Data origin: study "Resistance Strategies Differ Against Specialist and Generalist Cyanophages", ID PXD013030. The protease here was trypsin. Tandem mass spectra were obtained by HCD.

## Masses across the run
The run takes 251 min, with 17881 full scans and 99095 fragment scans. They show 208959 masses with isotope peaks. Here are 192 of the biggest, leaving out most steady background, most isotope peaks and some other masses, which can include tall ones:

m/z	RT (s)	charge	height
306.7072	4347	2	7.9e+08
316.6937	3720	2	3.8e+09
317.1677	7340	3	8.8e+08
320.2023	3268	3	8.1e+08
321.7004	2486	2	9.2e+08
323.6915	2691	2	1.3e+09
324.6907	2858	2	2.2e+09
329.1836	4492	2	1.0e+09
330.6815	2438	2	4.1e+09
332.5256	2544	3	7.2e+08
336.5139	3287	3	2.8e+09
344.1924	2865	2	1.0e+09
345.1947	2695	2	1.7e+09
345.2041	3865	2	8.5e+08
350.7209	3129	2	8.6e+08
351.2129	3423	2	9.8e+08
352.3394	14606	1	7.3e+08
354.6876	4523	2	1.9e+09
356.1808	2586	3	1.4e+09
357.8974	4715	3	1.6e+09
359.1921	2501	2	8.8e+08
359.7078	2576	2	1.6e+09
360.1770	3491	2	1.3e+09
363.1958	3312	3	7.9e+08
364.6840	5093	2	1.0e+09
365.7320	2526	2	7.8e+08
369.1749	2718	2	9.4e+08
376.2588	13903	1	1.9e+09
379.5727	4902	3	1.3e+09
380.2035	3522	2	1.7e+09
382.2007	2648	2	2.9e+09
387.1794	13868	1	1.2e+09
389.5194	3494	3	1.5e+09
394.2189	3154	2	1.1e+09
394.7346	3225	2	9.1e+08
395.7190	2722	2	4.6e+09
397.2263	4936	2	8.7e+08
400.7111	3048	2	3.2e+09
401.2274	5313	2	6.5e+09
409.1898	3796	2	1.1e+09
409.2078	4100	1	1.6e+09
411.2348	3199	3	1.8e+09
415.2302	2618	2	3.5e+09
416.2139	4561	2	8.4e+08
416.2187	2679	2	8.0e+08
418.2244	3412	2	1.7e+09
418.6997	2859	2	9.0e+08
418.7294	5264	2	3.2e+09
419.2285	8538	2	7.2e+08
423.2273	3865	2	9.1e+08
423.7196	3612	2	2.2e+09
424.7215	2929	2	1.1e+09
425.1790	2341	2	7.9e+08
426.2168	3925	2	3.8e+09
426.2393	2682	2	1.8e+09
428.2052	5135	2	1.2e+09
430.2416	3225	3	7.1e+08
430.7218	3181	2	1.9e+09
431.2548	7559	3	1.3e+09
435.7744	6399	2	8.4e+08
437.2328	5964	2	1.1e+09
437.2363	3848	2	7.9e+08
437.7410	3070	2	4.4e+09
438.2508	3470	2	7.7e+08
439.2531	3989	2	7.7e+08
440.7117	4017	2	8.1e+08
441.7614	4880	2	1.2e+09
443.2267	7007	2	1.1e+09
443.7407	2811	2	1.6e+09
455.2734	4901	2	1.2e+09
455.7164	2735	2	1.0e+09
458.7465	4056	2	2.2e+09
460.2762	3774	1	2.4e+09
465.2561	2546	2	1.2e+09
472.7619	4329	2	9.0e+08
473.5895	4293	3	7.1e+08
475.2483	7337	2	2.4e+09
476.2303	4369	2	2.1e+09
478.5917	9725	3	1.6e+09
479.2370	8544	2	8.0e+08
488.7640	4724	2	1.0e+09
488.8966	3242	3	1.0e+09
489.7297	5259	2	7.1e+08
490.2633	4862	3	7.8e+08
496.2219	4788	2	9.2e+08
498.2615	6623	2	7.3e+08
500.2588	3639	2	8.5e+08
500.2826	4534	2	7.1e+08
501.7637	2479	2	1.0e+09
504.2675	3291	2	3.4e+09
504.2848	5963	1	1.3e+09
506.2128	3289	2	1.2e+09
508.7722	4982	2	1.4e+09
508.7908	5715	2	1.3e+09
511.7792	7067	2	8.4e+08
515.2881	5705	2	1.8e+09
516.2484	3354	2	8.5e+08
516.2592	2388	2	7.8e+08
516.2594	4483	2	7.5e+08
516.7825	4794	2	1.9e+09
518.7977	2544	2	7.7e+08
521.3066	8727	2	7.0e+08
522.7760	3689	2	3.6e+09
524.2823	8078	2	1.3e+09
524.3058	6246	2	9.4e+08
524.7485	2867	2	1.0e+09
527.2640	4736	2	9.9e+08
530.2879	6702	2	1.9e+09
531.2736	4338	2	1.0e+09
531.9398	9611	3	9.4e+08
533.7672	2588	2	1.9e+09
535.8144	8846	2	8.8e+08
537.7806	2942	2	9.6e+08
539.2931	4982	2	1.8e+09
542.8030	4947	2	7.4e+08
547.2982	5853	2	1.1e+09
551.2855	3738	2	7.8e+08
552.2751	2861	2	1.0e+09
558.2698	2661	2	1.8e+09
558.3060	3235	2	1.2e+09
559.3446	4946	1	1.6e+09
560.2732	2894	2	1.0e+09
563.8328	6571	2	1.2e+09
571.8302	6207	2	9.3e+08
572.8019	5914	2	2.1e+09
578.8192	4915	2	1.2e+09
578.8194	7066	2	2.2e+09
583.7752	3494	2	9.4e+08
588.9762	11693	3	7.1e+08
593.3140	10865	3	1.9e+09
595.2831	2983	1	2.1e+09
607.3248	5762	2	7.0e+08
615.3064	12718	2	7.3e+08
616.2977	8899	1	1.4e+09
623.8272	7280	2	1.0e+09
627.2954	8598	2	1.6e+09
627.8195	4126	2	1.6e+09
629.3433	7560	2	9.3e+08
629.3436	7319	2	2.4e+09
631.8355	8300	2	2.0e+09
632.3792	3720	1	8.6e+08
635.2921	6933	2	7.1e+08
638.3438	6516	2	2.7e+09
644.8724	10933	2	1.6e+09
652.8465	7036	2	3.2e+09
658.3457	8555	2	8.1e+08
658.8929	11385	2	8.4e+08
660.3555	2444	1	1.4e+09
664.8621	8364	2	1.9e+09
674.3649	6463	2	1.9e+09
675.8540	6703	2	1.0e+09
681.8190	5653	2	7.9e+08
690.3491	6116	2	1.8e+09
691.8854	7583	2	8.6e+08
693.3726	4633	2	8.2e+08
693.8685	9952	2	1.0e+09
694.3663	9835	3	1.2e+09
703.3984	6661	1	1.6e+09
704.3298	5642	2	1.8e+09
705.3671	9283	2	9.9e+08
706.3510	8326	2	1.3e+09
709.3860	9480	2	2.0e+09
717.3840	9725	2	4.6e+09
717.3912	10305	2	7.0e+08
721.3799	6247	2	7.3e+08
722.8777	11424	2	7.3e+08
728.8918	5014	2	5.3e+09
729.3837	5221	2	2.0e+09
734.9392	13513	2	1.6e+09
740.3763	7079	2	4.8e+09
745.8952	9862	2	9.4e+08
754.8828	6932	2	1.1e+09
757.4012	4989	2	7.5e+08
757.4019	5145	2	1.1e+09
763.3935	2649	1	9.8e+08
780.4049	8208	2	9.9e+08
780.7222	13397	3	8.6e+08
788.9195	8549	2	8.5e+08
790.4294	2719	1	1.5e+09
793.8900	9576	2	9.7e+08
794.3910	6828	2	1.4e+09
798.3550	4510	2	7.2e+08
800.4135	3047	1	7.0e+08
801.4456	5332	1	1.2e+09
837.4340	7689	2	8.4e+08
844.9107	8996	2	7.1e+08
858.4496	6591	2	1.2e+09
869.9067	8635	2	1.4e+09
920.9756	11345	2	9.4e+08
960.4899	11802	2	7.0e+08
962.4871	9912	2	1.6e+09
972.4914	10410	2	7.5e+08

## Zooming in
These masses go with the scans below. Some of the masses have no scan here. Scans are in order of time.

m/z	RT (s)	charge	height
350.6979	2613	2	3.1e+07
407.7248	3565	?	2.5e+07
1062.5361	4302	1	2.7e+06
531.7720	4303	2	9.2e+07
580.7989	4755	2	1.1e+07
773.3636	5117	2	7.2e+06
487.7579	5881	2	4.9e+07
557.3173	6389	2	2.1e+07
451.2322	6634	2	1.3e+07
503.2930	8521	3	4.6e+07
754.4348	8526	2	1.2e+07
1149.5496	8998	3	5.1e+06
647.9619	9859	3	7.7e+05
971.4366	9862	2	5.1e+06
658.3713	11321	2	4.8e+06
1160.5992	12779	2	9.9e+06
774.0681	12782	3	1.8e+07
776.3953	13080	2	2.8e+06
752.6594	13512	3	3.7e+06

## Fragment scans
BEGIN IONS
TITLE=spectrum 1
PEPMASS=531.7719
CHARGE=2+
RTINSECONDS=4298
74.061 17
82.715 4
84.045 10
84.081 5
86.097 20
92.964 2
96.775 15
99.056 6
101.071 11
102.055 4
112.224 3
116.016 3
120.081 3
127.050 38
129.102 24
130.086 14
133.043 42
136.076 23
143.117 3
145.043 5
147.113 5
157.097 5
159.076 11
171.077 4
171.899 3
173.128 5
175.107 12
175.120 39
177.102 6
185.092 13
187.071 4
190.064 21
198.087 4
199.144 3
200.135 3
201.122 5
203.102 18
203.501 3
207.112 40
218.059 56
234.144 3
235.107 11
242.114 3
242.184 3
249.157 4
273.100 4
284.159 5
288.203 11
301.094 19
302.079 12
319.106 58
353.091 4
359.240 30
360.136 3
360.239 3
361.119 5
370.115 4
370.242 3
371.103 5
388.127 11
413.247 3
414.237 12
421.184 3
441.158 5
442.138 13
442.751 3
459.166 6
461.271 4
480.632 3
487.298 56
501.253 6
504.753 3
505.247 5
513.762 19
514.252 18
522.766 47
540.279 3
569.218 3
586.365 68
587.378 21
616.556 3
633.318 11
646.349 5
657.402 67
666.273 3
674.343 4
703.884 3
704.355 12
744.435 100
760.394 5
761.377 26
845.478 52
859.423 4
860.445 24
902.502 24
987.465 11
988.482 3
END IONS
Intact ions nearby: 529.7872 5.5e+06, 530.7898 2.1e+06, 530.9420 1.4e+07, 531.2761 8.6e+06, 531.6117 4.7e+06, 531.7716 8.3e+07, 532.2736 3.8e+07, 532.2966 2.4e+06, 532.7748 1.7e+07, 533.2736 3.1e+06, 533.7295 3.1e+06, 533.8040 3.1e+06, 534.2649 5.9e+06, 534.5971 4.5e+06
Matched peaks: y1 = 175.120 | y2 = 288.203 | y3 = 359.240 | y4 = 487.298 | y5 = 586.365 | y6 = 657.402 | y7 = 744.435 | y8 = 845.478 | y9 = 902.502 | b2 = 218.059 | b3 = 319.106 | y8-H2O²⁺ = 414.237 | y9-H2O²⁺ = 442.751 | b3-H2O = 301.094 | b4-H2O = 388.127 | b5-H2O = 459.166 | a1 = 133.043 | a2 = 190.064 | p-H2O²⁺ = 522.766 | int. GT = 159.076 | immonium T = 74.061 | immonium Q-NH3 = 84.045 | immonium L/I = 86.097 | immonium Q = 101.071
Possible identities: {"C[+57.0215]GTSAVQAIR": "99%"}

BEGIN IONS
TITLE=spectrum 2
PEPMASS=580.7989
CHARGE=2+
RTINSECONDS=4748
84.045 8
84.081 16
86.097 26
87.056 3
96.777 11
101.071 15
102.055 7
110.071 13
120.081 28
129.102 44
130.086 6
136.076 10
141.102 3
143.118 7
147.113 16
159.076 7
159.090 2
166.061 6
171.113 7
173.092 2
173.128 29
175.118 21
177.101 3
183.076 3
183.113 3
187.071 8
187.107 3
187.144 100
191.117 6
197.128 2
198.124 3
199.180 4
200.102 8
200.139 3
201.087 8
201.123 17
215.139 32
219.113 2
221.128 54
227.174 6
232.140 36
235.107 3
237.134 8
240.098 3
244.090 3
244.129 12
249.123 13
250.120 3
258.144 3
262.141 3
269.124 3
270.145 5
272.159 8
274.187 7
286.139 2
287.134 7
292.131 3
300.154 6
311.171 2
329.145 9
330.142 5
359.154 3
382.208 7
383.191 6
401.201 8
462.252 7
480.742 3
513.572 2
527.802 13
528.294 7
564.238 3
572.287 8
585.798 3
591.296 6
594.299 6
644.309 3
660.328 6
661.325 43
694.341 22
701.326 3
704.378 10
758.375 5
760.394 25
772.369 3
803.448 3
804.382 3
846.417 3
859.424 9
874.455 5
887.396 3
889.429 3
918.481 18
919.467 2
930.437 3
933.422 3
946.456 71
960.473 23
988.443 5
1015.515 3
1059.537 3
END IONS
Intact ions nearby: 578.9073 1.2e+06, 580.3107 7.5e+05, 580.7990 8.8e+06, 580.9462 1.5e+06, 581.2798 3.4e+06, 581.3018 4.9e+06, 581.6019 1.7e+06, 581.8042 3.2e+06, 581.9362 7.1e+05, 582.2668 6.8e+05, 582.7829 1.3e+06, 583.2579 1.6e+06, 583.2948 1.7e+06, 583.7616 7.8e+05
Matched peaks: y1 = 175.118 | y2 = 274.187 | y6 = 661.325 | y7 = 760.394 | y8 = 889.429 | y9 = 946.456 | y10 = 1059.537 | b2 = 215.139 | b3 = 272.159 | b4 = 401.201 | b8 = 758.375 | b9 = 887.396 | b2-H2O = 197.128 | b4-H2O = 383.191 | a2 = 187.144 | p-NH3²⁺ = 572.287 | int. GEV = 286.139 | int. LGE = 300.154 | immonium E-H2O = 84.045 | immonium L/I = 86.097 | immonium N = 87.056 | immonium E = 102.055
Possible identities: {"TLGEVGNSEVR": "99%"}

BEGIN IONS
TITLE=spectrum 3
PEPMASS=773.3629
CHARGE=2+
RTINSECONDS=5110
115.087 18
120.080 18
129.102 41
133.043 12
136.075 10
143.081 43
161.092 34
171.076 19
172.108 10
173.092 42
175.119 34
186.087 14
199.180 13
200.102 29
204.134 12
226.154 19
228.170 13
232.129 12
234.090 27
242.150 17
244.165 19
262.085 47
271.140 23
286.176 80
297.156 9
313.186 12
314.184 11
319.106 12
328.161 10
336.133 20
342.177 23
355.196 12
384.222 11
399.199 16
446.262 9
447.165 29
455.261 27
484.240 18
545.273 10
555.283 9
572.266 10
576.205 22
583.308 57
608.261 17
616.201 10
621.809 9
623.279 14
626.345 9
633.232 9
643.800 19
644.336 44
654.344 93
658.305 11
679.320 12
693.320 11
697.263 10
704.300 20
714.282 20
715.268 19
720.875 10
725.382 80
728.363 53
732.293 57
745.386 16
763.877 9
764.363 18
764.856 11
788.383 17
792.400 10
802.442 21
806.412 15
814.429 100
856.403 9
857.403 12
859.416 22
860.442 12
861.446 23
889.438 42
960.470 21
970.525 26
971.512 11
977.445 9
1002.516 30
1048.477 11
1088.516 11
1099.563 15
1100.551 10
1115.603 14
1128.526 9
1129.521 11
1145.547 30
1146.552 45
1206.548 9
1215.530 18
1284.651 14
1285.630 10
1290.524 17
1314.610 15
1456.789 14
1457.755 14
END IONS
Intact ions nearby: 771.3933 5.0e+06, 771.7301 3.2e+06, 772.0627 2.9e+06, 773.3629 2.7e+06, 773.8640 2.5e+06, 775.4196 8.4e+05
Matched peaks: y2 = 161.092 | y3 = 232.129 | y8 = 814.429 | y10 = 970.525 | y11 = 1099.563 | y13 = 1284.651 | b2 = 262.085 | b3 = 319.106 | b4 = 447.165 | b5 = 576.205 | b6 = 633.232 | b7 = 732.293 | b11 = 1215.530 | b13²⁺ = 693.320 | y2-H2O = 143.081 | y4-H2O = 313.186 | b6-NH3 = 616.201 | b7-H2O = 714.282 | b7-NH3 = 715.268 | a1 = 133.043 | a2 = 234.090 | a7 = 704.300 | p-H2O²⁺ = 764.363 | p-NH3²⁺ = 764.856 | int. VAA = 242.150 | int. PKE = 355.196 | int. PKEE = 484.240 | int. PKEEV = 583.308 | int. PKEEVA = 654.344
Possible identities: {"C[+57.0215]TGQEGVPKEEVAAA": "99%"}

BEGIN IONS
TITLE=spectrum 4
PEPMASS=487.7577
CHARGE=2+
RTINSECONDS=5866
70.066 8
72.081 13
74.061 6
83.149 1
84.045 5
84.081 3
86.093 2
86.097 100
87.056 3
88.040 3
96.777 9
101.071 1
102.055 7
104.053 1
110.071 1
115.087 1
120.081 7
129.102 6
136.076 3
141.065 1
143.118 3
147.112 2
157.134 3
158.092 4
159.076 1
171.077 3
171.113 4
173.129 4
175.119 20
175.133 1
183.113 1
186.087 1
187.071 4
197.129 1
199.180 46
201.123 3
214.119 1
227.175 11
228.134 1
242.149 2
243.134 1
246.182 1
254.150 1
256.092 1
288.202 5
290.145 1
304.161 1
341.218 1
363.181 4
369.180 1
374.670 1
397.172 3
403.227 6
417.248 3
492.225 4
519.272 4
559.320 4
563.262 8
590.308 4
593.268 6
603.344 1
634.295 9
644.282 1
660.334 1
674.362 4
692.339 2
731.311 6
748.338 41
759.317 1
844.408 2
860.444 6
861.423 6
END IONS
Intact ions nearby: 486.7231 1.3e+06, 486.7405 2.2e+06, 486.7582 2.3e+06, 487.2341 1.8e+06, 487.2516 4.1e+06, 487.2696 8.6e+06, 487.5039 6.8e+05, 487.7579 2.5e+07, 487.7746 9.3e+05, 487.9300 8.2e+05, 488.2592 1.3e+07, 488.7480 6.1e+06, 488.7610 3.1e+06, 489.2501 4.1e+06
Matched peaks: y1 = 175.119 | y2 = 290.145 | y3 = 403.227 | y4 = 563.262 | y5 = 634.295 | y6 = 748.338 | y6²⁺ = 374.670 | y7 = 861.423 | b2 = 227.175 | b3 = 341.218 | y1-NH3 = 158.092 | y6-NH3 = 731.311 | a2 = 199.180 | int. NA = 186.087 | int. LN = 228.134 | immonium L/I = 86.097 | immonium N = 87.056 | immonium D = 88.040
Possible identities: {"LLNAC[+57.0215]LDR": "99%"}

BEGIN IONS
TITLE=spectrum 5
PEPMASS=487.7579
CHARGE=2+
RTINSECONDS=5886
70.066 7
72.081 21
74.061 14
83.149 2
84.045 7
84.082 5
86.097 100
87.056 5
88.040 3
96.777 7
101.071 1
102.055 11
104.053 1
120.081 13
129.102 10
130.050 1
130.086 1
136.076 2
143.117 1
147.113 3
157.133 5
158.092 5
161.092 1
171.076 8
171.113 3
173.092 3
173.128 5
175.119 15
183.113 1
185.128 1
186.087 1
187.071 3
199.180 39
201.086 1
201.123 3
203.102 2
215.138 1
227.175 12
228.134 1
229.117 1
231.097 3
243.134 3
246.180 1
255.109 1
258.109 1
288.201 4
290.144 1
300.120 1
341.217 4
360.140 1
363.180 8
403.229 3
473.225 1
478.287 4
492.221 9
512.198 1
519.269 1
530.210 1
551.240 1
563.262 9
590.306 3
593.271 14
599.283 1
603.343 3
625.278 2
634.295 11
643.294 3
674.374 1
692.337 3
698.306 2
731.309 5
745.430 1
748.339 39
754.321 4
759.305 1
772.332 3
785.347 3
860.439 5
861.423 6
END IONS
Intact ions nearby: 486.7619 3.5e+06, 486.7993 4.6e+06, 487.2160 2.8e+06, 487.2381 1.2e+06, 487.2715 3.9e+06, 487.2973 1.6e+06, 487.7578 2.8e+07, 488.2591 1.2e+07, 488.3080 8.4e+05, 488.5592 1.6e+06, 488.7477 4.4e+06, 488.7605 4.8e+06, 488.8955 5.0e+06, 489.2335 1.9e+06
Same precursor as scan 4 and at about the same time. The peaks in common include that scan's b3, y1, y2, y3, y4, y5, y6 and y7.
Matched peaks: y1 = 175.119 | y2 = 290.144 | y3 = 403.229 | y4 = 563.262 | y5 = 634.295 | y6 = 748.339 | y7 = 861.423 | b2 = 227.175 | b3 = 341.217 | y1-NH3 = 158.092 | y6-NH3 = 731.309 | a2 = 199.180 | int. NA = 186.087 | int. LD-CO = 201.123 | int. LN = 228.134 | int. LD = 229.117 | immonium L/I = 86.097 | immonium N = 87.056 | immonium D = 88.040
Possible identities: {"LLNAC[+57.0215]LDR": "99%"}

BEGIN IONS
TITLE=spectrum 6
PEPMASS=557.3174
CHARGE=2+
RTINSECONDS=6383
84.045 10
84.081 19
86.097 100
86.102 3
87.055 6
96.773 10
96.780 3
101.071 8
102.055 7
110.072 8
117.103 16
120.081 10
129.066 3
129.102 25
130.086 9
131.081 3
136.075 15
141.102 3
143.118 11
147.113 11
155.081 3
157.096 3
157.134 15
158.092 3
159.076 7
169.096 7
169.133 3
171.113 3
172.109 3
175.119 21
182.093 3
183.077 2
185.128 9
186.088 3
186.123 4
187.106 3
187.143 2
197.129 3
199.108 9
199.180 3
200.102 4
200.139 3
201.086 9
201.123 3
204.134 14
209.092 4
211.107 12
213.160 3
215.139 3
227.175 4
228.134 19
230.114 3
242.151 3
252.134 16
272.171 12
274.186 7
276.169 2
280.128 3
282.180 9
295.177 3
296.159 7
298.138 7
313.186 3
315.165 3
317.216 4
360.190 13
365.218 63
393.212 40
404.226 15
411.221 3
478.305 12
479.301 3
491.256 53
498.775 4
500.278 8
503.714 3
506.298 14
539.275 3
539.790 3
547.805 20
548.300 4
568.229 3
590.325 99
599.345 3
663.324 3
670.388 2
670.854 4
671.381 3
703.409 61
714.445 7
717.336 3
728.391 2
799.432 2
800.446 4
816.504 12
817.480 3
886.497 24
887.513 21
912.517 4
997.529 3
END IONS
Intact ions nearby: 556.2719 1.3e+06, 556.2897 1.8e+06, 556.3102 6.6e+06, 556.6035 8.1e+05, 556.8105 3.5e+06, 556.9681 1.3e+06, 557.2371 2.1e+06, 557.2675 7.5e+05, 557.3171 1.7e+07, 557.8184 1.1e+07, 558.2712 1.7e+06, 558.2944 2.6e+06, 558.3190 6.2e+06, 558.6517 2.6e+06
Matched peaks: y1 = 175.119 | y2 = 276.169 | y4 = 404.226 | y5 = 491.256 | y6 = 590.325 | y7 = 703.409 | y8 = 816.504 | b3 = 298.138 | b4 = 411.221 | y1-NH3 = 158.092 | b2-H2O = 209.092 | b3-H2O = 280.128 | b4-H2O = 393.212 | b5-H2O = 506.298 | a1 = 102.055 | a2 = 199.108 | int. GA-CO = 101.071 | int. GA = 129.066 | int. PA-CO = 141.102 | int. AL-CO = 157.134 | int. PA = 169.096 | int. AL = 185.128 | int. VS = 187.106 | int. LI-CO = 199.180 | int. IV = 213.160 | int. LI = 227.175 | int. GAT = 230.114 | int. PAL = 282.180 | int. VSGA = 315.165 | immonium E-H2O = 84.045 | immonium L/I = 86.097
Possible identities: {"EPALIVSGATR": "98%"}

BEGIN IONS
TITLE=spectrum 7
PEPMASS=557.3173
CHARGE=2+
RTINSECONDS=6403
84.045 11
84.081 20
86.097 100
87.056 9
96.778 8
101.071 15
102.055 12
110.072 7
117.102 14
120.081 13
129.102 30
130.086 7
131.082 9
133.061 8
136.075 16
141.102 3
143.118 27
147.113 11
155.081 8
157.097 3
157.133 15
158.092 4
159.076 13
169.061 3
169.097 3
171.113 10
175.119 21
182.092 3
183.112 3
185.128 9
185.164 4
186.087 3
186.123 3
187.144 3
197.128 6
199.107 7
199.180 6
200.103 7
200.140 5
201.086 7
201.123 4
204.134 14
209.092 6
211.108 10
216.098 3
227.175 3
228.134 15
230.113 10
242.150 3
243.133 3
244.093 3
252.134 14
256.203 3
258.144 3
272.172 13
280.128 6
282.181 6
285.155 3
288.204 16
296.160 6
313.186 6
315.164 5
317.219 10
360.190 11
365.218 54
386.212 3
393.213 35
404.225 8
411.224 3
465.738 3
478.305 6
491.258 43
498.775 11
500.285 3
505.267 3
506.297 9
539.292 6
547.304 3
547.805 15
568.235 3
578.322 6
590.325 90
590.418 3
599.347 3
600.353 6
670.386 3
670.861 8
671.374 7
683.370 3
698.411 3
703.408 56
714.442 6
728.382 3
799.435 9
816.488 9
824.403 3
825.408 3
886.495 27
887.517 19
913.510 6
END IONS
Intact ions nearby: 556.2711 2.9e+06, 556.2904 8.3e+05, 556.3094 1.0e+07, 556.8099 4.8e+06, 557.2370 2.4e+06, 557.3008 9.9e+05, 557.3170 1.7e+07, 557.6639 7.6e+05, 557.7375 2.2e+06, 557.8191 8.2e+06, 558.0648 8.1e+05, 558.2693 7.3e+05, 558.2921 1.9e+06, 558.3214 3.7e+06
The same precursor as scan 6 and at about the same time. The peaks in common include scan 6's b4, y1, y4, y5, y6, y7 and y8.
Matched peaks: y1 = 175.119 | y4 = 404.225 | y5 = 491.258 | y6 = 590.325 | y7 = 703.408 | y8 = 816.488 | b4 = 411.224 | y1-NH3 = 158.092 | y4-H2O = 386.212 | b2-H2O = 209.092 | b3-H2O = 280.128 | b4-H2O = 393.213 | b5-H2O = 506.297 | a1 = 102.055 | a2 = 199.107 | int. SGA = 216.098 | int. GAT = 230.113 | int. PAL = 282.181 | int. VSGA = 315.164 | immonium E-H2O = 84.045 | immonium L/I = 86.097
Possible identities: {"EPALIVSGATR": "99%"}

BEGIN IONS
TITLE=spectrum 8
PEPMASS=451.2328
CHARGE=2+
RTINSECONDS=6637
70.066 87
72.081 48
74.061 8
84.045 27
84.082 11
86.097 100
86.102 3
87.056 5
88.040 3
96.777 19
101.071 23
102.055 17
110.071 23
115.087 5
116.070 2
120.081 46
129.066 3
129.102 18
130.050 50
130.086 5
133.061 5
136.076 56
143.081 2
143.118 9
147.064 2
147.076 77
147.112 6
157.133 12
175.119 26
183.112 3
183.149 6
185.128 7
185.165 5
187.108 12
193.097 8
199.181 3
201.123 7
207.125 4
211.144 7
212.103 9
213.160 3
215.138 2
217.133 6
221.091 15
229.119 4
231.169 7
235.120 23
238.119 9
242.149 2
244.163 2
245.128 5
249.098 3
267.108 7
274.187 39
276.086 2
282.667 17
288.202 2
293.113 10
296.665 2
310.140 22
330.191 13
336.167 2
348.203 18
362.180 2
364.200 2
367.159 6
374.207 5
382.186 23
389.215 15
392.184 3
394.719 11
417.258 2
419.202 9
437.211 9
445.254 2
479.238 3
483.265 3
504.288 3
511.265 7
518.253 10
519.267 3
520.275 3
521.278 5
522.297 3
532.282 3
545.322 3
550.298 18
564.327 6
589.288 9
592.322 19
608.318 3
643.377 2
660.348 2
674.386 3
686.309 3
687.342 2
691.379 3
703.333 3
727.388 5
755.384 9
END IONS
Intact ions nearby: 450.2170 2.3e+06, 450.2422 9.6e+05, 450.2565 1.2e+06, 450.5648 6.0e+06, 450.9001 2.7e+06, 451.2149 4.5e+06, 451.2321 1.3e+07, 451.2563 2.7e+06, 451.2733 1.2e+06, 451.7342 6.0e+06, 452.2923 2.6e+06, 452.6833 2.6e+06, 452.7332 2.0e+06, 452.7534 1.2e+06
Matched peaks: y1 = 147.076 | y2 = 310.140 | y4 = 520.275 | b2 = 245.128 | b3 = 382.186 | b4 = 479.238 | b5 = 592.322 | b5²⁺ = 296.665 | b6 = 755.384 | y1-H2O = 129.066 | y1-NH3 = 130.050 | y2-NH3 = 293.113 | a2 = 217.133 | a5 = 564.327 | a6 = 727.388 | int. PI-CO = 183.149 | int. PH-CO = 207.125 | int. PI = 211.144 | int. PH = 235.120 | int. HPI = 348.203 | int. PIY = 374.207 | int. PHPI = 445.254 | int. HPIY = 511.265 | int. PHPIY = 608.318 | immonium P = 70.066 | immonium Q-NH3 = 84.045 | immonium L/I = 86.097 | immonium Q = 101.071 | immonium H = 110.071 | immonium F = 120.081 | immonium Y = 136.076
Possible identities: {"FPHPIYQ": "90%"}

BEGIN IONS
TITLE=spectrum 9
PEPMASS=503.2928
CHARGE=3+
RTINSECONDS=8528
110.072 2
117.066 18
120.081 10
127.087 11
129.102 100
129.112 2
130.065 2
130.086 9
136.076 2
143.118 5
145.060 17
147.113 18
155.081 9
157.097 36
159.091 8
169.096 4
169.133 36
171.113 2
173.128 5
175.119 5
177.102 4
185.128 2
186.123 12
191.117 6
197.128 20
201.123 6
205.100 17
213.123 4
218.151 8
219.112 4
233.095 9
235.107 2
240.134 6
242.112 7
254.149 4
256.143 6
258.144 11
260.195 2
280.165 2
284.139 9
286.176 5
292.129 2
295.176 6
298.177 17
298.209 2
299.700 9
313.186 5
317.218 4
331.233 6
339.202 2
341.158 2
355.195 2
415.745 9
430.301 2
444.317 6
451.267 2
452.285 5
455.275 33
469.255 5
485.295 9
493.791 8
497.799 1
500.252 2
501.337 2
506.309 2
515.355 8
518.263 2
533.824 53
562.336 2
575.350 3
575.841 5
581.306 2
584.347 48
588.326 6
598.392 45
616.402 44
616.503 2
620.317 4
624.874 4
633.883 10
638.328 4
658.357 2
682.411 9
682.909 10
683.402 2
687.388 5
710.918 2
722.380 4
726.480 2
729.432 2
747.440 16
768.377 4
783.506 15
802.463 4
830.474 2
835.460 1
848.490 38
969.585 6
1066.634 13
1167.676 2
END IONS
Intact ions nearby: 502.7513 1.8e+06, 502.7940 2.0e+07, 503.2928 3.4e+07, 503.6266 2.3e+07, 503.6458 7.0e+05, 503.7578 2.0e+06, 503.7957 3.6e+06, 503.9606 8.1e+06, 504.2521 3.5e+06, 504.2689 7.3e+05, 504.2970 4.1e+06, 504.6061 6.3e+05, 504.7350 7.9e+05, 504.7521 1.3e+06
Matched peaks: y1 = 147.113 | y2 = 260.195 | y3 = 317.218 | y4 = 430.301 | y5 = 501.337 | y6 = 598.392 | y6²⁺ = 299.700 | y7 = 726.480 | y8 = 783.506 | y9 = 969.585 | y9²⁺ = 485.295 | y10 = 1066.634 | y10²⁺ = 533.824 | y11 = 1167.676 | y11²⁺ = 584.347 | y12²⁺ = 633.883 | y13²⁺ = 682.411 | y13³⁺ = 455.275 | y14²⁺ = 710.918 | b2 = 145.060 | b3 = 242.112 | y1-H2O = 129.102 | y1-NH3 = 130.086 | y11-NH3²⁺ = 575.841 | y12-H2O²⁺ = 624.874 | a2 = 117.066 | int. GPV = 254.149 | int. PVT-H2O = 280.165 | int. PVT = 298.177 | int. PALG = 339.202 | int. PWG = 341.158 | int. GPVT = 355.195 | int. PALGL = 452.285 | int. PWGK = 469.255 | int. PVTPW = 581.306 | int. PVTPWG = 638.328 | immonium W = 159.091 | y13²⁺ M+1 = 682.909
Possible identities: {"SGPVTPWGKPALGLK": "99%"}

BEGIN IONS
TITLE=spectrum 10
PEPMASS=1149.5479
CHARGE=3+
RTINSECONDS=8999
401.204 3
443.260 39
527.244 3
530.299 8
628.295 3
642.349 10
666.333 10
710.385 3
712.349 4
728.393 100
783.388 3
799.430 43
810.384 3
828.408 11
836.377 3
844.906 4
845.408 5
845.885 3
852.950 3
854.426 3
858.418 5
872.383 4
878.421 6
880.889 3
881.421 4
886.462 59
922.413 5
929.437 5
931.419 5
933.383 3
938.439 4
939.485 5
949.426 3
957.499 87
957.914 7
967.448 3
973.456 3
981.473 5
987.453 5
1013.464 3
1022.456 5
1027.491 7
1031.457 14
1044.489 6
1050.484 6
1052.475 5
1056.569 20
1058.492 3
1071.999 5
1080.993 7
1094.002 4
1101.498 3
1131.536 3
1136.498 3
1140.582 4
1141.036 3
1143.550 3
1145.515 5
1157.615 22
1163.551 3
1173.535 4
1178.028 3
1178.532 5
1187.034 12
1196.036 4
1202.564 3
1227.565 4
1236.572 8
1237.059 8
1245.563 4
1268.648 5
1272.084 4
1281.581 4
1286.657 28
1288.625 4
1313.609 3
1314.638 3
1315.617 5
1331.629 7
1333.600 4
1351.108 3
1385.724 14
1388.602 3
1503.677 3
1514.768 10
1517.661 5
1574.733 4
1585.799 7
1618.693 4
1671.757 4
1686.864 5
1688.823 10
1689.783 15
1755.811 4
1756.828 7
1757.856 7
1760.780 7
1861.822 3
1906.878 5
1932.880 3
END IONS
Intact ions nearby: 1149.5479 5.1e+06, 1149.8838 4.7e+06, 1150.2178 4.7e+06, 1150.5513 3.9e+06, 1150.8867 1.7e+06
Matched peaks: y4 = 443.260 | y5 = 530.299 | y7 = 728.393 | y8 = 799.430 | y9 = 886.462 | y10 = 957.499 | y11 = 1056.569 | y12 = 1157.615 | y13 = 1286.657 | y14 = 1385.724 | y15 = 1514.768 | y16 = 1585.799 | y17 = 1686.864 | b5 = 527.244 | b6 = 628.295 | b8 = 828.408 | b10 = 1044.489 | b11 = 1173.535 | b13 = 1388.602 | b14 = 1517.661 | b15 = 1618.693 | b17 = 1760.780 | b17²⁺ = 880.889 | b18 = 1861.822 | b18²⁺ = 931.419 | b19 = 1932.880 | b20²⁺ = 1031.457 | b21²⁺ = 1080.993 | b22²⁺ = 1145.515 | b23²⁺ = 1196.036 | b24²⁺ = 1245.563 | y7-H2O = 710.385 | y10-H2O = 939.485 | y12-NH3 = 1140.582 | y13-H2O = 1268.648 | b16-H2O²⁺ = 836.377 | b17-NH3²⁺ = 872.383 | b18-H2O²⁺ = 922.413 | b20-H2O²⁺ = 1022.456 | b21-H2O²⁺ = 1071.999 | b22-H2O²⁺ = 1136.498 | b23-H2O²⁺ = 1187.034 | b24-H2O²⁺ = 1236.572 | b24-NH3²⁺ = 1237.059 | b25-H2O²⁺ = 1272.084 | b27-H2O²⁺ = 1351.108 | p-H2O³⁺ = 1143.550 | int. TAEV = 401.204 | int. PKDTTV = 642.349
Possible identities: {"ADPKDTTVTDENTETAATAEVETVASAPTSPAQK": "99%"}

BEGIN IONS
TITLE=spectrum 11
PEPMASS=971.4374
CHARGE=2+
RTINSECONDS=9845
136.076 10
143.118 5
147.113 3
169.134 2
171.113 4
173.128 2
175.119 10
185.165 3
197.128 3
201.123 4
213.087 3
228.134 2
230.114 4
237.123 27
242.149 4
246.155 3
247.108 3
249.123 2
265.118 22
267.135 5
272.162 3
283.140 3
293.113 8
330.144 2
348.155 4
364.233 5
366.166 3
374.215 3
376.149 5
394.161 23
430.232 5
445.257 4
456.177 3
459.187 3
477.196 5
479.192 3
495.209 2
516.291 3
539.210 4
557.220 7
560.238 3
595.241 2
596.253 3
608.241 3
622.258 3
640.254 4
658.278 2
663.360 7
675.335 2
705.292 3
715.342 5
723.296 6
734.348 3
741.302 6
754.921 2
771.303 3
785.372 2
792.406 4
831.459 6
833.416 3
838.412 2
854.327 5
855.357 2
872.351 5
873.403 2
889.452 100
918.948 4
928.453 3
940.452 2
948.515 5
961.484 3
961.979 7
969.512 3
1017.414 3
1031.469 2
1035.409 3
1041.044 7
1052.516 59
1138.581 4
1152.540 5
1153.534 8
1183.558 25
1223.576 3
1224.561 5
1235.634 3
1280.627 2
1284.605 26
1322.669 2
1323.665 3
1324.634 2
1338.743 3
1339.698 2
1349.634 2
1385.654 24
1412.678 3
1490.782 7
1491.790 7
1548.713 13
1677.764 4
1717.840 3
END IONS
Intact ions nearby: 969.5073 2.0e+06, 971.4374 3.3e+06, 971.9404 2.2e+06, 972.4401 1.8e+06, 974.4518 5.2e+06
Matched peaks: y1 = 175.119 | y2 = 246.155 | y3 = 374.215 | y4 = 445.257 | y5 = 516.291 | y6 = 663.360 | y7 = 792.406 | y8 = 889.452 | y9 = 1052.516 | y10 = 1183.558 | y11 = 1284.605 | y12 = 1385.654 | y13 = 1548.713 | y14 = 1677.764 | b2 = 265.118 | b3 = 394.161 | b4 = 557.220 | b5 = 658.278 | b2-H2O = 247.108 | b3-H2O = 376.149 | b4-H2O = 539.210 | b5-H2O = 640.254 | b6-H2O = 741.302 | b7-H2O = 872.351 | b8-H2O = 1035.409 | a2 = 237.123 | a3 = 366.166 | int. YE = 293.113 | int. EFA-H2O = 330.144 | int. EFA = 348.155 | int. YEY = 456.177 | int. EYTT = 495.209 | immonium Y = 136.076
Possible identities: {"TYEYTTMYPEFAAQAR": "99%"}

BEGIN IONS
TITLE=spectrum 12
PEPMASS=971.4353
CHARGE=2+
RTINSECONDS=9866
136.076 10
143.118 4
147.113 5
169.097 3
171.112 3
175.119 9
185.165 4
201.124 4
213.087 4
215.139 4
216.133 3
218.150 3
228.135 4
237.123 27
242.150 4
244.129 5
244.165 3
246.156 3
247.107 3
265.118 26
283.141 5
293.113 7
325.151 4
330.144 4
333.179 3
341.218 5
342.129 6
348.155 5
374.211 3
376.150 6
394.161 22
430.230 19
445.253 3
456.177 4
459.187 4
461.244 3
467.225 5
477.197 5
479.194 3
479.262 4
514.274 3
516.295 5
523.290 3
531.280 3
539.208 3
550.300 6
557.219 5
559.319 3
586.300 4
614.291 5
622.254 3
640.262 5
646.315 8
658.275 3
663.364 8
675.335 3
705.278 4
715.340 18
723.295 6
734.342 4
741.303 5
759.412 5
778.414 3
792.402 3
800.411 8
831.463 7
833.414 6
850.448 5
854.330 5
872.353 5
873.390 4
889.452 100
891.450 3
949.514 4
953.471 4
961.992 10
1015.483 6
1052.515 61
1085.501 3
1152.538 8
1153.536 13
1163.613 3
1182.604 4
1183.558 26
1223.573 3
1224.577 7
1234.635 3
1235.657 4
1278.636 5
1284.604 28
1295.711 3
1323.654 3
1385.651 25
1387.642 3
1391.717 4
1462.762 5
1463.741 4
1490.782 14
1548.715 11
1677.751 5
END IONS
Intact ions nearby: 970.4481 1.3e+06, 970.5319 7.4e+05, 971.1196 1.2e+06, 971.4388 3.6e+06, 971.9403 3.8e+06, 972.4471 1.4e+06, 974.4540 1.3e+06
Same precursor as scan 11 and at about the same time. Shared peaks include that scan's y7, y8, y9, y10, y11, y12, y13 and y14.
Matched peaks: y1 = 175.119 | y2 = 246.156 | y3 = 374.211 | y4 = 445.253 | y5 = 516.295 | y6 = 663.364 | y7 = 792.402 | y8 = 889.452 | y9 = 1052.515 | y10 = 1183.558 | y11 = 1284.604 | y12 = 1385.651 | y13 = 1548.715 | y14 = 1677.751 | b2 = 265.118 | b3 = 394.161 | b4 = 557.219 | b5 = 658.275 | b2-H2O = 247.107 | b3-H2O = 376.150 | b4-H2O = 539.208 | b5-H2O = 640.262 | b6-H2O = 741.303 | b7-H2O = 872.353 | a2 = 237.123 | int. YE = 293.113 | int. EFA-H2O = 330.144 | int. EFA = 348.155 | int. YEY = 456.177 | immonium Y = 136.076
Possible identities: {"TYEYTTMYPEFAAQAR": "99%"}

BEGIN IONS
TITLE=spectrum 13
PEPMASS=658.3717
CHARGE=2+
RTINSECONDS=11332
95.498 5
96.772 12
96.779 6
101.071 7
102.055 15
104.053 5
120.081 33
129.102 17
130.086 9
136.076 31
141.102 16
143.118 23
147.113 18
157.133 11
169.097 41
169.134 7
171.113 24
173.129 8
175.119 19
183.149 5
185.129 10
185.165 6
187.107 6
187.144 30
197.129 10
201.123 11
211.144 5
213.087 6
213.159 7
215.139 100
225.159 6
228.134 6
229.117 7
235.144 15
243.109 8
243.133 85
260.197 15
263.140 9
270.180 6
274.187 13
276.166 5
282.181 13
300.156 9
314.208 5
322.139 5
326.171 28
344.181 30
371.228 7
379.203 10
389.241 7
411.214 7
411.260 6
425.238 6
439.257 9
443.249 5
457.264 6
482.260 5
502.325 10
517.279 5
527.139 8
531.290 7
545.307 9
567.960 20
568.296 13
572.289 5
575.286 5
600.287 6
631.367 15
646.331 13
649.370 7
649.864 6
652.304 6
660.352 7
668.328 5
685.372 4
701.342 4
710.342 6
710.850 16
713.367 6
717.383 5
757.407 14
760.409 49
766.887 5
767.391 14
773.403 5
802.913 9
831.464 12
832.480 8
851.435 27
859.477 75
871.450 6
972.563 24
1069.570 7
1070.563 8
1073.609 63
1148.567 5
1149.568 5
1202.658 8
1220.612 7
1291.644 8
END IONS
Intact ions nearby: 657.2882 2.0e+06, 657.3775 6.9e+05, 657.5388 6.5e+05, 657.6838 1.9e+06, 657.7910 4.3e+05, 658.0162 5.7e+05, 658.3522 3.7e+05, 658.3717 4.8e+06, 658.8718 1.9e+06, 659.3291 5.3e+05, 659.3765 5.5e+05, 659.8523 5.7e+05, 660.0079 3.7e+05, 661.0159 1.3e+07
Matched peaks: y1 = 147.113 | y2 = 260.197 | y3 = 389.241 | y4 = 502.325 | y5 = 631.367 | y6 = 760.409 | y7 = 859.477 | y8 = 972.563 | y9 = 1073.609 | y10 = 1202.658 | b2 = 243.133 | b3 = 344.181 | b4 = 457.264 | b6 = 685.372 | y1-H2O = 129.102 | y1-NH3 = 130.086 | y3-H2O = 371.228 | b3-H2O = 326.171 | b4-H2O = 439.257 | a2 = 215.139 | p-H2O²⁺ = 649.370 | p-NH3²⁺ = 649.864 | int. LV-CO = 185.165 | int. VE-CO = 201.123 | int. LV = 213.159 | int. VE = 229.117 | int. TLV = 314.208 | int. ETLV = 443.249 | immonium E = 102.055
Possible identities: {"LETLVEELELK": "99%"}

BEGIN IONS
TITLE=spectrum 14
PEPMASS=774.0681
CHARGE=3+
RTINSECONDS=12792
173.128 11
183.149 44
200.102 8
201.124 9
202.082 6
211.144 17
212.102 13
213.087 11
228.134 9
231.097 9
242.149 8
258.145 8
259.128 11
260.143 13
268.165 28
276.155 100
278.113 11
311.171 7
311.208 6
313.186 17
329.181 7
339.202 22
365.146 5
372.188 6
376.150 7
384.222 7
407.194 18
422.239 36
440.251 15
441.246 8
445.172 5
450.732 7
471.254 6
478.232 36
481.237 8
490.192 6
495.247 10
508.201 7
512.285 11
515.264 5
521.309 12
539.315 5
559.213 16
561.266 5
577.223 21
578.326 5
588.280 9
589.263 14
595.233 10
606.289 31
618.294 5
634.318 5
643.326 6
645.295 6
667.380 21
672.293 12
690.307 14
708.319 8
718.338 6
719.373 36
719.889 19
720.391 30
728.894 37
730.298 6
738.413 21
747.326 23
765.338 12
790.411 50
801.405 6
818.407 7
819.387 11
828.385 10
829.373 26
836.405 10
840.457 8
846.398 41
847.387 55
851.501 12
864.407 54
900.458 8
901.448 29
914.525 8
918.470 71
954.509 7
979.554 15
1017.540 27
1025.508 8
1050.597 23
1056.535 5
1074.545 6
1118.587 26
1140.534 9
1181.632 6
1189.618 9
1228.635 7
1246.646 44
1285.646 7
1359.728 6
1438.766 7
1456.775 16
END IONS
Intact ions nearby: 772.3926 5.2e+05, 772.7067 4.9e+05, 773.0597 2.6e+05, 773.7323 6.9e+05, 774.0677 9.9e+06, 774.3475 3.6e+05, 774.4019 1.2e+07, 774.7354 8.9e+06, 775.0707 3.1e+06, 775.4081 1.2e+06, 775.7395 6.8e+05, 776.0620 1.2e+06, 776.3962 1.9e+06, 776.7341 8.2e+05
Matched peaks: y2 = 276.155 | y3 = 407.194 | y4 = 478.232 | y5 = 606.289 | y6 = 719.373 | y7 = 790.411 | y8 = 918.470 | y9 = 1017.540 | y10 = 1118.587 | y11 = 1189.618 | y12 = 1246.646 | y13 = 1359.728 | y14 = 1456.775 | y14²⁺ = 728.894 | b2 = 231.097 | b4 = 508.201 | b5 = 595.233 | b6 = 708.319 | b7 = 765.338 | b8 = 864.407 | b10 = 1074.545 | y2-H2O = 258.145 | y2-NH3 = 259.128 | y5-H2O = 588.280 | y5-NH3 = 589.263 | y8-H2O = 900.458 | y8-NH3 = 901.448 | y8-H2O²⁺ = 450.732 | y12-H2O = 1228.635 | y14-H2O = 1438.766 | y14-H2O²⁺ = 719.889 | b2-H2O = 213.087 | b3-H2O = 376.150 | b4-H2O = 490.192 | b5-H2O = 577.223 | b6-H2O = 690.307 | b7-H2O = 747.326 | b8-H2O = 846.398 | b8-NH3 = 847.387 | b10-H2O = 1056.535 | b13-H2O = 1285.646 | int. SL-CO = 173.128 | int. PI-CO = 183.149 | int. QA = 200.102 | int. SL = 201.124 | int. NS = 202.082 | int. PI = 211.144 | int. VQ = 228.134 | int. IQ = 242.149 | int. MK = 260.143 | int. PIG = 268.165 | int. YN = 278.113 | int. TVQ-H2O = 311.171 | int. QAI = 313.186 | int. TVQ = 329.181 | int. PIGA = 339.202 | int. YNS = 365.146 | int. NSLG = 372.188 | int. AIQA = 384.222 | int. PIGAT = 440.251 | int. QAIQ = 441.246 | int. PIGATV = 539.315 | y14-H2O²⁺ M+1 = 720.391
Possible identities: {"ETYNSLGVPIGATVQAIQAMKE": "99%"}

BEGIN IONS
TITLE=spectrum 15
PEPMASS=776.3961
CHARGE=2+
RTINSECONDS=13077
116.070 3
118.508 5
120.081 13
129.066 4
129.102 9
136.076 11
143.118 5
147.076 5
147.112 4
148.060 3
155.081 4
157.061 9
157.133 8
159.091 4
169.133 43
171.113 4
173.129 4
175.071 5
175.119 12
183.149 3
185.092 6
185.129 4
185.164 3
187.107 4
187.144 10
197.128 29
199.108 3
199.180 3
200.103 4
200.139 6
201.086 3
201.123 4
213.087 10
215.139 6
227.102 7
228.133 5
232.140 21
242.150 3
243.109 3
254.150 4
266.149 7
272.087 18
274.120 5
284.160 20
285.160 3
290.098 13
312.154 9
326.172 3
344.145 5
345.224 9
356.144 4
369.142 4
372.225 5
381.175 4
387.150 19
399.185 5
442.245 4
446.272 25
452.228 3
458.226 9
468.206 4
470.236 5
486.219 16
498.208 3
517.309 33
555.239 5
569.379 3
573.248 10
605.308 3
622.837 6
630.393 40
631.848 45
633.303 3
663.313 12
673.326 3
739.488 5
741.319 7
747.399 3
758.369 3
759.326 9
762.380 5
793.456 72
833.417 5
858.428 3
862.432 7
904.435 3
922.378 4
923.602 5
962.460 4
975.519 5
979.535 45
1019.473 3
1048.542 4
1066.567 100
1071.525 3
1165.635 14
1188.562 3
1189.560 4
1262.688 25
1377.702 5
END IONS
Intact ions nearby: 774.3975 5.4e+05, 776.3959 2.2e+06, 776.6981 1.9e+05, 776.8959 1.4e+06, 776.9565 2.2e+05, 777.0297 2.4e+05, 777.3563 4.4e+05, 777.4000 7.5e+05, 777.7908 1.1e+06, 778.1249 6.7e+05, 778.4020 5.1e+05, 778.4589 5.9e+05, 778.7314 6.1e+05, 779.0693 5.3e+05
Matched peaks: y1 = 175.119 | y2 = 232.140 | y3 = 345.224 | y4 = 446.272 | y5 = 517.309 | y6 = 630.393 | y7 = 793.456 | y8 = 979.535 | y9 = 1066.567 | y10 = 1165.635 | y11 = 1262.688 | y11²⁺ = 631.848 | y12 = 1377.702 | b2 = 175.071 | b3 = 290.098 | b4 = 387.150 | b5 = 486.219 | b6 = 573.248 | b7 = 759.326 | y11-H2O²⁺ = 622.837 | b2-H2O = 157.061 | b3-H2O = 272.087 | b4-H2O = 369.142 | b5-H2O = 468.206 | b6-H2O = 555.239 | b7-H2O = 741.319 | b11-H2O = 1189.560 | a2 = 147.076 | a5 = 458.226 | int. IG-CO = 143.118 | int. LA-CO = 157.133 | int. PV-CO = 169.133 | int. IG = 171.113 | int. DP-CO = 185.092 | int. LA = 185.129 | int. VS = 187.107 | int. TI-CO = 187.144 | int. PV = 197.128 | int. DP = 213.087 | int. TI = 215.139 | int. PVS-H2O = 266.149 | int. SW = 274.120 | int. PVS = 284.160 | int. DPV = 312.154 | int. SDPV = 399.185 | int. PVSW = 470.236 | int. PVSWY = 633.303 | immonium Y = 136.076 | immonium W = 159.091
Possible identities: {"SSDPVSWYLATIGR": "99%"}

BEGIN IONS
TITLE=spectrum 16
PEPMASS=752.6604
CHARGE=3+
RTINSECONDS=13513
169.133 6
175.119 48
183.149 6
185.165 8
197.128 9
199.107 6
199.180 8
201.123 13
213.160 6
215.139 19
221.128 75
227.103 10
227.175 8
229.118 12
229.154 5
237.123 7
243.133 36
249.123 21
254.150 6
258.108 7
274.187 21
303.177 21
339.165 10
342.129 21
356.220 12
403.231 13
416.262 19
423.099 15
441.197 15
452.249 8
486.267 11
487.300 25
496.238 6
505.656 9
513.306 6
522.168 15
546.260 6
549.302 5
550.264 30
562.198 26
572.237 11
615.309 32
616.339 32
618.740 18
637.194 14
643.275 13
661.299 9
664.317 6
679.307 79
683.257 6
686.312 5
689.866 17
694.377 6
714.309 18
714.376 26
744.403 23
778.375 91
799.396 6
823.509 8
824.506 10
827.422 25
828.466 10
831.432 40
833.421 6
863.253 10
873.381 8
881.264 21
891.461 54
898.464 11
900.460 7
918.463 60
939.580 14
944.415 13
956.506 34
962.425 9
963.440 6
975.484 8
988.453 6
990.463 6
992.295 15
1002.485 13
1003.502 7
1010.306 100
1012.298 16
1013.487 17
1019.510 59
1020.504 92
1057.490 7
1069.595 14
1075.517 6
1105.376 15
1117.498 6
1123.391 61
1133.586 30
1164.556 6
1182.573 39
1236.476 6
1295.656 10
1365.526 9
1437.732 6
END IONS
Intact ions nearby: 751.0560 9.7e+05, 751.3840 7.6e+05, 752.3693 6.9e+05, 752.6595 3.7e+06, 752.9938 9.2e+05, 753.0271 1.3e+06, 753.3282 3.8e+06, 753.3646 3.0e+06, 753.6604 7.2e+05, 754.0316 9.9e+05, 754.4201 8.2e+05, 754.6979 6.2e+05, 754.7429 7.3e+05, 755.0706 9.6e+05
Matched peaks: y1 = 175.119 | y2 = 274.187 | y3 = 403.231 | y4 = 550.264 | y5 = 679.307 | y6 = 778.375 | y7 = 891.461 | y8 = 1020.504 | y9 = 1133.586 | b3 = 423.099 | b4 = 522.168 | b5 = 637.194 | b7 = 881.264 | b8 = 1010.306 | b9 = 1123.391 | b10 = 1236.476 | b11 = 1365.526 | y4-CH4SO = 486.267 | y5-CH4SO = 615.309 | y5-H2O = 661.299 | y6-CH4SO = 714.376 | y8-CH4SO = 956.506 | y8-H2O = 1002.485 | y9-CH4SO = 1069.595 | b7-H2O = 863.253 | b8-H2O = 992.295 | b9-H2O = 1105.376 | int. EII = 356.220
Possible identities: {"C[+57.0215]DM[+15.9949]VDDEEIIELVEM[+15.9949]EVR": "99%"}

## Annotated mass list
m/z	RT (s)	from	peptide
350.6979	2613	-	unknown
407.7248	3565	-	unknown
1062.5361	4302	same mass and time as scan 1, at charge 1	C[+57.0215]GTSAVQAIR
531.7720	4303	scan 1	C[+57.0215]GTSAVQAIR
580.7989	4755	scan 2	TLGEVGNSEVR
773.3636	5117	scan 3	C[+57.0215]TGQEGVPKEEVAAA
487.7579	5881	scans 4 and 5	LLNAC[+57.0215]LDR
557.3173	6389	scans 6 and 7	EPALIVSGATR
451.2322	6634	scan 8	FPHPIYQ
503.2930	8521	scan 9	SGPVTPWGKPALGLK
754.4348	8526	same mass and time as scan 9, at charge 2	SGPVTPWGKPALGLK
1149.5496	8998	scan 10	ADPKDTTVTDENTETAATAEVETVASAPTSPAQK
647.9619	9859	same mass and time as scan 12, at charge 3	TYEYTTMYPEFAAQAR
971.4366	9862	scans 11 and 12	TYEYTTMYPEFAAQAR
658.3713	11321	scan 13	LETLVEELELK
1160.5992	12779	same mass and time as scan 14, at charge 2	ETYNSLGVPIGATVQAIQAMKE
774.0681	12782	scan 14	ETYNSLGVPIGATVQAIQAMKE
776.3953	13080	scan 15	SSDPVSWYLATIGR
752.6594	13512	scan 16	C[+57.0215]DM[+15.9949]VDDEEIIELVEM[+15.9949]EVR